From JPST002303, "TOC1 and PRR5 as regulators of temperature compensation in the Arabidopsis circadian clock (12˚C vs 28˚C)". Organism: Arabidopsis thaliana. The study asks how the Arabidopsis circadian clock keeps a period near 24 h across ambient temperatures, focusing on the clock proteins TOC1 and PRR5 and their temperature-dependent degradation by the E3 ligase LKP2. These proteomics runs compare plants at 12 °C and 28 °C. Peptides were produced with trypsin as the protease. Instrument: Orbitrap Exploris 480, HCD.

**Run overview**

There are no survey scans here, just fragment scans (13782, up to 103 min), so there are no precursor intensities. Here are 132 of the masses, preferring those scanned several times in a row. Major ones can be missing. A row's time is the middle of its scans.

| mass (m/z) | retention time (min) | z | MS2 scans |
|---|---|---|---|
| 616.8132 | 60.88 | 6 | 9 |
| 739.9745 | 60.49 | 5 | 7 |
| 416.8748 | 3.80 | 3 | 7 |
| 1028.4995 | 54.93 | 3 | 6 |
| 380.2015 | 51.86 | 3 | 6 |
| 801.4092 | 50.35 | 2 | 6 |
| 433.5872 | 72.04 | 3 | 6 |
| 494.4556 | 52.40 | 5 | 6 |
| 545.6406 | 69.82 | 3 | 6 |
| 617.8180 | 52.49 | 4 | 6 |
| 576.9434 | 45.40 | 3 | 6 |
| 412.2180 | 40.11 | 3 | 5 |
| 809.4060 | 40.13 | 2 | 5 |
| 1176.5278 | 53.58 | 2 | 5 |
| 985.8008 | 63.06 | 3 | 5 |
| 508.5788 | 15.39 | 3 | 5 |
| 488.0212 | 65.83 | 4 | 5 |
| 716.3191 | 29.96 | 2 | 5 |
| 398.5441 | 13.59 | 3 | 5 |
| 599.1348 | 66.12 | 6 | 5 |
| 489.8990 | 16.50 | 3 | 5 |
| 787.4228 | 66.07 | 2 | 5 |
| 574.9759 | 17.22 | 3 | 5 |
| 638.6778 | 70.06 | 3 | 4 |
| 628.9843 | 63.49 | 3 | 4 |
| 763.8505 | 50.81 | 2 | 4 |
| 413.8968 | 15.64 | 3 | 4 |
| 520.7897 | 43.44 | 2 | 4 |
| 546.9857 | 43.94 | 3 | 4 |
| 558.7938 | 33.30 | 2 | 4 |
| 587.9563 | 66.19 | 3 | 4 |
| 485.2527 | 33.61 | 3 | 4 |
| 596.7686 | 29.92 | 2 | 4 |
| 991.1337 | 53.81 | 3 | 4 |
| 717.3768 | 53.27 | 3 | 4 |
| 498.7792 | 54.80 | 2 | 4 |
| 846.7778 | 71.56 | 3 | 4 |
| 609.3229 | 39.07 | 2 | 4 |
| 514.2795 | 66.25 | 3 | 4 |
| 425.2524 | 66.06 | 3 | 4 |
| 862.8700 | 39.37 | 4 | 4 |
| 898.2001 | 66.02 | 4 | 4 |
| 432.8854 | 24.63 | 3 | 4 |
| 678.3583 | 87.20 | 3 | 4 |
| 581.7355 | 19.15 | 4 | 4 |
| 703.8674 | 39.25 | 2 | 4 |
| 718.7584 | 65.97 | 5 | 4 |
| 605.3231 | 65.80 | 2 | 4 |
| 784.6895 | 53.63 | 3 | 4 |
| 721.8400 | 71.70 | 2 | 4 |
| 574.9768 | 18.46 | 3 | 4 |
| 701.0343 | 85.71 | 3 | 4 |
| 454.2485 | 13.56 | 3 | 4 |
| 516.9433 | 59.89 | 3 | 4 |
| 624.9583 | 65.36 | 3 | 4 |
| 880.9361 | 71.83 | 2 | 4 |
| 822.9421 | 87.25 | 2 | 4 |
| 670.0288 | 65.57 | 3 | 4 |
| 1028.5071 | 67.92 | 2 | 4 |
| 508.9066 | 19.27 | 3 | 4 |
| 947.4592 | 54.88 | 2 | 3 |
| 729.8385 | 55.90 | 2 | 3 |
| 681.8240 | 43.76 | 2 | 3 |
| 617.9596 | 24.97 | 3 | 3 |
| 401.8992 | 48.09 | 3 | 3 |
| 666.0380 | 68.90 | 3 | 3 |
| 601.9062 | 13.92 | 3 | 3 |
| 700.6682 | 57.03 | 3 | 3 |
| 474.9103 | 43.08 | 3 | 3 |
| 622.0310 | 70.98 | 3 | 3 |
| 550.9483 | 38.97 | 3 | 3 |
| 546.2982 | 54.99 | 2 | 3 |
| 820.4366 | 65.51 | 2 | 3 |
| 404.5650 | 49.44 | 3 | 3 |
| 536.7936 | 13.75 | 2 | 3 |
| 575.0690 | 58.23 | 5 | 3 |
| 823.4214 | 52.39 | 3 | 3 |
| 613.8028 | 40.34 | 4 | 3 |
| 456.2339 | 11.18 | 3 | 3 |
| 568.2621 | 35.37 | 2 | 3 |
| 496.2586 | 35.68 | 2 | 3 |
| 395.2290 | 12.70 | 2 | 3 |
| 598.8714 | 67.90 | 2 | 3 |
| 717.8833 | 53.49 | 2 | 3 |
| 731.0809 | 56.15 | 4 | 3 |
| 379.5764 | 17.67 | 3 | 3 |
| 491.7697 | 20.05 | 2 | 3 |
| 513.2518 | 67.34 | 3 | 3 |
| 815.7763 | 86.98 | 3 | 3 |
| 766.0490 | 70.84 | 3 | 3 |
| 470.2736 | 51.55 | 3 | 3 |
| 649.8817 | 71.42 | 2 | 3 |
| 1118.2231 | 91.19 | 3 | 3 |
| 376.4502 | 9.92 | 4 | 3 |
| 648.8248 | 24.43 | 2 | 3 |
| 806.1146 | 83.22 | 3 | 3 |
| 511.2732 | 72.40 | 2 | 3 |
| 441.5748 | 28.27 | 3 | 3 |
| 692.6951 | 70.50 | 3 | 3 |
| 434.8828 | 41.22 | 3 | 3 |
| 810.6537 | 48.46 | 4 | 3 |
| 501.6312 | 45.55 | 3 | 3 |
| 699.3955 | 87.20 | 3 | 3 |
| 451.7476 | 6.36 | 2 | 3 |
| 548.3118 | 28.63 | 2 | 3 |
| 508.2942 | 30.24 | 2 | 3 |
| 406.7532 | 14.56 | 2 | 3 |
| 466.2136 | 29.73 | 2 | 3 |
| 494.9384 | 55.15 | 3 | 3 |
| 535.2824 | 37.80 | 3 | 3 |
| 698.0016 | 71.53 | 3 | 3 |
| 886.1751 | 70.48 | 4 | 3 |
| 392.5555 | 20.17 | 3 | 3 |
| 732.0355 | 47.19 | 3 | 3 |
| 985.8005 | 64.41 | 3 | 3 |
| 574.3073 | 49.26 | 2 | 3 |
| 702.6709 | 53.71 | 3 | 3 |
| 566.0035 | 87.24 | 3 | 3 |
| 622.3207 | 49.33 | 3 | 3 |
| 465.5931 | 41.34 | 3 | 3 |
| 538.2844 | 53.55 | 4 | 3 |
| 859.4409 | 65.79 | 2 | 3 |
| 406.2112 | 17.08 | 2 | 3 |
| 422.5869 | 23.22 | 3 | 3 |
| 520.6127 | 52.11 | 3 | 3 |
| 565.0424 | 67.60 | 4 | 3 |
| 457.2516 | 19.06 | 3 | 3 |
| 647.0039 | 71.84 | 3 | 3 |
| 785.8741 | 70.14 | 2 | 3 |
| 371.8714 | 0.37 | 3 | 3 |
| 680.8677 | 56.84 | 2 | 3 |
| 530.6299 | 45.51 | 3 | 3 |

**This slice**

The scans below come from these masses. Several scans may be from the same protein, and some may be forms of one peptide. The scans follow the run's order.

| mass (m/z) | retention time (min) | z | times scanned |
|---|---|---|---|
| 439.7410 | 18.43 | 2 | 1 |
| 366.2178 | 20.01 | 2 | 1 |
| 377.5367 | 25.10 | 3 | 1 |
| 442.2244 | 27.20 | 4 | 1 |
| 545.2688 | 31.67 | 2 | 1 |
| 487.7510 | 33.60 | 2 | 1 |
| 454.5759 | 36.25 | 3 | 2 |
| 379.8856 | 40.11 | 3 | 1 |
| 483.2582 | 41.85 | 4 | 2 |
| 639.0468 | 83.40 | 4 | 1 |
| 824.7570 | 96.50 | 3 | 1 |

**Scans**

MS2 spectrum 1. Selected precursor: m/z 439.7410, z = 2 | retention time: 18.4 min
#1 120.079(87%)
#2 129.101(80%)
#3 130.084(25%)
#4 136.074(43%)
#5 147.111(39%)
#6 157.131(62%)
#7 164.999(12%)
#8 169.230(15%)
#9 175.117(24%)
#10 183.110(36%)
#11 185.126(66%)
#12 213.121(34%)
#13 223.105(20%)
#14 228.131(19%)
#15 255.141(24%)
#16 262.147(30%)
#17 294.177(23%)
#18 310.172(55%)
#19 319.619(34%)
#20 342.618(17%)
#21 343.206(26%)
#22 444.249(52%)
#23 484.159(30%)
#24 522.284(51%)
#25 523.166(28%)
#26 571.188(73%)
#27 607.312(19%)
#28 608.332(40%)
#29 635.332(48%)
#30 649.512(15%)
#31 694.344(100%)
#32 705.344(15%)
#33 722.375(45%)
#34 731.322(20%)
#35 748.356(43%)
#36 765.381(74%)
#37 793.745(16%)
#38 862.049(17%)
Top hit: LASYTAPR (99%)
Protein: hypothetical protein (AN1_LOCUS26742, A0A654GF01)
Assignments:
y1: 175.117
y3: 343.206
y4: 444.249
y6: 694.344
y7: 765.381
b2: 185.126
y2-NH3: 255.141
y7-NH3: 748.356
a2: 157.131
immonium Y: 136.074

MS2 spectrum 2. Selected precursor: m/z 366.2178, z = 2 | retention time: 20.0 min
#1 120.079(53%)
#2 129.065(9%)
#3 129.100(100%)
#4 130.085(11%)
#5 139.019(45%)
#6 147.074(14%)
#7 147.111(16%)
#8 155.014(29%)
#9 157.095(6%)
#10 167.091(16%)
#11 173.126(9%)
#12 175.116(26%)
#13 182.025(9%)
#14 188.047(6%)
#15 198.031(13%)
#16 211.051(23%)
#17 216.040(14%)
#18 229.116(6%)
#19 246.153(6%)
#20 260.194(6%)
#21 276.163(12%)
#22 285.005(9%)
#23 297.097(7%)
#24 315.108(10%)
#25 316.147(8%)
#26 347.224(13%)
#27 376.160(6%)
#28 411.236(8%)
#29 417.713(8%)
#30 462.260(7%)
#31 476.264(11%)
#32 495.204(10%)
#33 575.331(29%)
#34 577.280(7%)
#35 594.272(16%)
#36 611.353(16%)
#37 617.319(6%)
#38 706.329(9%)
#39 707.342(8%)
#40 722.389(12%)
Top hit: GVVESLK (90%)
Protein: hypothetical protein (AT9943_LOCUS17567, A0A7G2F3G0) (or a close relative)
Assignments:
y1: 147.111
y2: 260.194
y3: 347.224
y4: 476.264
y5: 575.331
b2: 157.095
y1-NH3: 130.085
a2: 129.100
internal VES: 316.147

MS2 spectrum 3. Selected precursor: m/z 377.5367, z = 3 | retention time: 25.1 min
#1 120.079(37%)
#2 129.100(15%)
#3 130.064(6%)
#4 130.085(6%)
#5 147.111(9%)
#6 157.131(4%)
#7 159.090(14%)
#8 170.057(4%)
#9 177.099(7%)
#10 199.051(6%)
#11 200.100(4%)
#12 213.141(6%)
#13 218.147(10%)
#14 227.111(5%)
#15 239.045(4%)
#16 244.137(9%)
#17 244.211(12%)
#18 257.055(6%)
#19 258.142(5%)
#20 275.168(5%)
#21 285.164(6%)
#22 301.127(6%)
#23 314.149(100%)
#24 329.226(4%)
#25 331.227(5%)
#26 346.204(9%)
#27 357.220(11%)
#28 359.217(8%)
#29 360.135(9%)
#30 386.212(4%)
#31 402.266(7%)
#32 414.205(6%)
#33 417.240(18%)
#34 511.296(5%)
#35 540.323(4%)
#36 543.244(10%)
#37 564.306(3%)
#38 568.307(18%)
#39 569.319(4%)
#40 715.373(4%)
Top hit: RQEEWALAK (99%)
Protein: Large ribosomal subunit protein uL30x (RPL7C, P60039)
Assignments:
y1: 147.111
y2: 218.147
y3: 331.227
y4: 402.266
b2: 285.164
b3: 414.205
b4: 543.244
y1-H2O: 129.100
y1-NH3: 130.085
a3: 386.212
immonium W: 159.090
Probably mixed in: SRLPGGFAAQK, charge 3, m/z 377.88; its peaks: b2 244.137, y2 275.168, y3 346.204, b3 357.220, y4 417.240, y5 564.306

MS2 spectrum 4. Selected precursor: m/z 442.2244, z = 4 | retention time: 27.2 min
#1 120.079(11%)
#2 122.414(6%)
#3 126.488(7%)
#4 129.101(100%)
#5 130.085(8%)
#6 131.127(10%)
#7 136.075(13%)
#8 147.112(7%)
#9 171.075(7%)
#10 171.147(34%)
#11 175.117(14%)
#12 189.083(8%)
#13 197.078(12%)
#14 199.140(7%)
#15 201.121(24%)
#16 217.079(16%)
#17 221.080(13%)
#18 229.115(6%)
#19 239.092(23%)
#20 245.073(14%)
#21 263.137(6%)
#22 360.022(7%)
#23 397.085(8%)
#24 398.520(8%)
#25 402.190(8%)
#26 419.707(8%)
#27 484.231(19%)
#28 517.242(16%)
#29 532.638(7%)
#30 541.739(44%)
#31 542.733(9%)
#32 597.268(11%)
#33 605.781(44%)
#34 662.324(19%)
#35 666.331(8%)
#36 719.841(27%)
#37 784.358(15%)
Top hit: VVEDLKDESEQYRR (99%)
Protein: hypothetical protein (AN1_LOCUS26742, A0A654GF01)
Assignments:
y1: 175.117
y6++: 419.707
y7++: 484.231
y8++: 541.739
y9++: 605.781
y10++: 662.324
y11++: 719.841
y12++: 784.358
b2: 199.140
y9-NH3++: 597.268
a2: 171.147
immonium Y: 136.075

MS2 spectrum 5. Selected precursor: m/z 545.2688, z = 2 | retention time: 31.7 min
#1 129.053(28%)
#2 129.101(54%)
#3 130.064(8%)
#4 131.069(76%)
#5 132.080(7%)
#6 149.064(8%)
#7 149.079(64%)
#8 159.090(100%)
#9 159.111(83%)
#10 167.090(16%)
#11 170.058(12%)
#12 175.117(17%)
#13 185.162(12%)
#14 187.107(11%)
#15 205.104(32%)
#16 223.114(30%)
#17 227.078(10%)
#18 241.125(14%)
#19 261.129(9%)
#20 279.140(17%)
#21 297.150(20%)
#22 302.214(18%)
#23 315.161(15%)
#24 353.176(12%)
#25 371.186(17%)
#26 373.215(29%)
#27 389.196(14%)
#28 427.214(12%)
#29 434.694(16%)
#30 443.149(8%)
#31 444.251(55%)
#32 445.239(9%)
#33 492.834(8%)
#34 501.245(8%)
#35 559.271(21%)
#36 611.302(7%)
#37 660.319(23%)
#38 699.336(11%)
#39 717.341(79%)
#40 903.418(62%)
Top hit: SVWGTDAPTR (99%)
Protein: hypothetical protein (AT9943_LOCUS17567, A0A7G2F3G0)
Assignments:
y1: 175.117
y3: 373.215
y4: 444.251
y5: 559.271
y6: 660.319
y7: 717.341
y8: 903.418
b2: 187.107
y7-H2O: 699.336
a2: 159.111
immonium W: 159.090

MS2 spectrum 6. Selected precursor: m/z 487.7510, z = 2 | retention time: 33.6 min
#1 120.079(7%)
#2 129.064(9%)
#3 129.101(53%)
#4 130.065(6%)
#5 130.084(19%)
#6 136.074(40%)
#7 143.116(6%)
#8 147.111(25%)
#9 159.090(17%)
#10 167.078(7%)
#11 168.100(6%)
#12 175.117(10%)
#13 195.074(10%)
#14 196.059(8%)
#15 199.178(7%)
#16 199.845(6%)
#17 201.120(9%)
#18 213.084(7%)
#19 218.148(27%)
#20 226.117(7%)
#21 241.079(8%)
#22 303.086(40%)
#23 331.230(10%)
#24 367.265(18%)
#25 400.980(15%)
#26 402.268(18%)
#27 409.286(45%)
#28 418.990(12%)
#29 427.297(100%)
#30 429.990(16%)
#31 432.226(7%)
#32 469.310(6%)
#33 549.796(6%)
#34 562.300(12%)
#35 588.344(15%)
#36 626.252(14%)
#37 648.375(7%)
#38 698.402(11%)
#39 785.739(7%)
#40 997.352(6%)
Against scan 3, this peptide measures about 156.10 Da lighter. Shared peaks include that scan's y1, y2, y3 and y4.
Top hit: QEEWALAK (99%)
Protein: Large ribosomal subunit protein uL30x (RPL7C, P60039)
Assignments:
y1: 147.111
y2: 218.148
y3: 331.230
y4: 402.268
y5: 588.344
y1-H2O: 129.101
y1-NH3: 130.084
y2-NH3: 201.120
b2-NH3: 241.079
b5-H2O: 626.252
immonium W: 159.090

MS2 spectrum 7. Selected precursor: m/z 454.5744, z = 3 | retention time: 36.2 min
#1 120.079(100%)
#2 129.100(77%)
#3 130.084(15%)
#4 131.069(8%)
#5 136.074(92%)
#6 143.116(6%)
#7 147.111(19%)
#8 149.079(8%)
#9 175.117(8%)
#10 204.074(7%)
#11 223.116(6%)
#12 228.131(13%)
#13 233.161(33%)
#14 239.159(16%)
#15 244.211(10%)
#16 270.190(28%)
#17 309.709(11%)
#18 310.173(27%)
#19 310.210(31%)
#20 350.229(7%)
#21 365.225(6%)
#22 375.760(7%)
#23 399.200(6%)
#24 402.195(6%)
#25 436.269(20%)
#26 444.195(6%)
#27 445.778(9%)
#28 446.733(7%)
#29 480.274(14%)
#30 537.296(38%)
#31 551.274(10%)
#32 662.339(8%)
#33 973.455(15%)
Top hit: FIKSEGYGGLYK (99%)
Protein: Mitochondrial phosphate carrier protein 3, mitochondrial (MPT3, Q9FMU6)
Assignments:
y1: 147.111
y2: 310.173
y4: 480.274
y5: 537.296
y9: 973.455
y10++: 551.274
b6: 662.339
y1-H2O: 129.100
y1-NH3: 130.084
a2: 233.161
internal GGL: 228.131
internal KSEG: 402.195
immonium F: 120.079
immonium Y: 136.074

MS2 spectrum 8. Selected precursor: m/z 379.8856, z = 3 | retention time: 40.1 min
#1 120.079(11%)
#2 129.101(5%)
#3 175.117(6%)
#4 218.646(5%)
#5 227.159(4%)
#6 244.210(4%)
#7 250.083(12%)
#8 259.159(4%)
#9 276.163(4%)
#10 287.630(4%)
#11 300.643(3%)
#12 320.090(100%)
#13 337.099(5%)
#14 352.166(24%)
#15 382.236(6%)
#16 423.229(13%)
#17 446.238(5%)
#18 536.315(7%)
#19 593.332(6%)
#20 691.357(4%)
Top hit: KIGM[Oxidation]VGLFTR (99%)
Protein: Mitochondrial phosphate carrier protein 3, mitochondrial (MPT3, Q9FMU6)
Assignments:
y1: 175.117
y2: 276.163
y3: 423.229
y4: 536.315
y5: 593.332
b4: 446.238
immonium F: 120.079

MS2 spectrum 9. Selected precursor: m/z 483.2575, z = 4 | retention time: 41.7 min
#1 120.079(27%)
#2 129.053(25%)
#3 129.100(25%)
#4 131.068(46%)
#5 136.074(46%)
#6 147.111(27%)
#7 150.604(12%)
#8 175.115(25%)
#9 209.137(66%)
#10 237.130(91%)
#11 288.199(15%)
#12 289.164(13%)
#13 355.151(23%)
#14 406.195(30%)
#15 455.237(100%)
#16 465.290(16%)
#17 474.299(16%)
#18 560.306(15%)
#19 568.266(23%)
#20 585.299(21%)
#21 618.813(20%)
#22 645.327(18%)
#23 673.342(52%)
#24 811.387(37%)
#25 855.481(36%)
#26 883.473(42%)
Top hit: HVPQHRPGPLPEQFYK (90%)
Protein: Probable NADH dehydrogenase [ubiquinone] 1 alpha subcomplex subunit 5, mitochondrial (At5g52840, Q9FLX7)
Assignments:
y1: 147.111
y4: 585.299
y6: 811.387
y6++: 406.195
b2: 237.130
b8++: 455.237
b10++: 560.306
b12++: 673.342
y1-H2O: 129.100
y4-NH3: 568.266
a2: 209.137
immonium F: 120.079
immonium Y: 136.074

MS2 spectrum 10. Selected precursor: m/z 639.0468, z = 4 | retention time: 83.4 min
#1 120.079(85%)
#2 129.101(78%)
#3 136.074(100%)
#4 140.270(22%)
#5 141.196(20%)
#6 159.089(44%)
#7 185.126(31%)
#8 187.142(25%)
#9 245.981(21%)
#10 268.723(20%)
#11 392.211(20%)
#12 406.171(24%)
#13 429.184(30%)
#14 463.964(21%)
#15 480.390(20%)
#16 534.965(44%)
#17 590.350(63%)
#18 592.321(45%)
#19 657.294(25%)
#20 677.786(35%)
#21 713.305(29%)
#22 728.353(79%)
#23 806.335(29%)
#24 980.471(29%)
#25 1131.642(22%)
Top hit: SGFHIDPYHGDQAADTLADFFTK (90%)
Protein: Sucrose synthase 1 (SUS1, P49040)
Assignments:
y6: 728.353
b4: 429.184
b6: 657.294
b12++: 677.786
b13++: 713.305
b15++: 806.335
y1-H2O: 129.101
internal LA: 185.126
immonium F: 120.079
immonium Y: 136.074

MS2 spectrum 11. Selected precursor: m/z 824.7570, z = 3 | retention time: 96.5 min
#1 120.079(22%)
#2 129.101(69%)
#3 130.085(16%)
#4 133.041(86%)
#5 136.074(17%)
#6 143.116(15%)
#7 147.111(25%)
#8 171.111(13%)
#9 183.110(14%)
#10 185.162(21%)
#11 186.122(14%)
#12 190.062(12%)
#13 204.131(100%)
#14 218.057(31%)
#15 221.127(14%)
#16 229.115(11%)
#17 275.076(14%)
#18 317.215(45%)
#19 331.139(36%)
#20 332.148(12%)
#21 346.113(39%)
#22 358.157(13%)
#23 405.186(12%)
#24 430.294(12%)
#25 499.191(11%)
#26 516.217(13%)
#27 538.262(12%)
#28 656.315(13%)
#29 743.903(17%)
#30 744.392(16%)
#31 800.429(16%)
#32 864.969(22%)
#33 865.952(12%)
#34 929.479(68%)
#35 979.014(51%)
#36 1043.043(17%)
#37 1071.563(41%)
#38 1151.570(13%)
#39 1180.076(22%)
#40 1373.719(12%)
Top hit: LGC[Carbamidomethyl]GQVEELIEEARDELTLIGK (99%)
Protein: Probable NADH dehydrogenase [ubiquinone] 1 alpha subcomplex subunit 5, mitochondrial (At5g52840, Q9FLX7)
Assignments:
y1: 147.111
y2: 204.131
y3: 317.215
y4: 430.294
y12: 1373.719
y13++: 743.903
y14++: 800.429
y15++: 864.969
y16++: 929.479
y17++: 979.014
y18++: 1043.043
y19++: 1071.563
y20++: 1151.570
y21++: 1180.076
b2: 171.111
b3: 331.139
b5: 516.217
y1-H2O: 129.101
y1-NH3: 130.085
y2-H2O: 186.122
b5-NH3: 499.191
a2: 143.116
internal GC[Carbamidomethyl]-CO: 190.062
internal GC[Carbamidomethyl]: 218.057
internal VE: 229.115
internal GC[Carbamidomethyl]G: 275.076
internal C[Carbamidomethyl]GQ: 346.113
internal VEE: 358.157
immonium C(cam): 133.041

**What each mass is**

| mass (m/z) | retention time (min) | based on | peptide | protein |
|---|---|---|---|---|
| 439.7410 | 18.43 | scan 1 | LASYTAPR | hypothetical protein (A0A654GF01) |
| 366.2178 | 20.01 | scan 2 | GVVESLK | hypothetical protein (A0A7G2F3G0) (or a close relative) |
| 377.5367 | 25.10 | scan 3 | RQEEWALAK | RPL7C |
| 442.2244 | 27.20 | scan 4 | VVEDLKDESEQYRR | hypothetical protein (A0A654GF01) |
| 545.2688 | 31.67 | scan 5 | SVWGTDAPTR | hypothetical protein (A0A7G2F3G0) |
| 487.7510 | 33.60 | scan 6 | QEEWALAK | RPL7C |
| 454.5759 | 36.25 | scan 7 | FIKSEGYGGLYK | MPT3 |
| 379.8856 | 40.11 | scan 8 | KIGM[Oxidation]VGLFTR | MPT3 |
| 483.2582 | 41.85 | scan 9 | HVPQHRPGPLPEQFYK | At5g52840 |
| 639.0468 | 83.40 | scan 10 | SGFHIDPYHGDQAADTLADFFTK | SUS1 |
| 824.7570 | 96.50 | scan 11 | LGC[Carbamidomethyl]GQVEELIEEARDELTLIGK | At5g52840 |

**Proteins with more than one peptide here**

- Scans 1 and 4: 2 peptides of hypothetical protein (AN1_LOCUS26742, A0A654GF01). These scans cover residues 68-75 and 818-831 of its 1270 residues.
- Scans 2 and 5: 2 peptides of hypothetical protein (AT9943_LOCUS17567, A0A7G2F3G0). These scans cover residues 164-170 and 599-608 of its 752 residues. 1 of the peptides could also come from a close relative.
- Scans 3 and 6: 2 peptides of Large ribosomal subunit protein uL30x (RPL7C, P60039). These scans cover residues 18-26 of its 242 residues.
- Scans 7 and 8: 2 peptides of Mitochondrial phosphate carrier protein 3, mitochondrial (MPT3, Q9FMU6). These scans cover residues 220-231 and 318-327 of its 375 residues.
- Scans 9 and 11: 2 peptides of Probable NADH dehydrogenase [ubiquinone] 1 alpha subcomplex subunit 5, mitochondrial (At5g52840, Q9FLX7). These scans cover residues 81-102 and 129-144 of its 169 residues.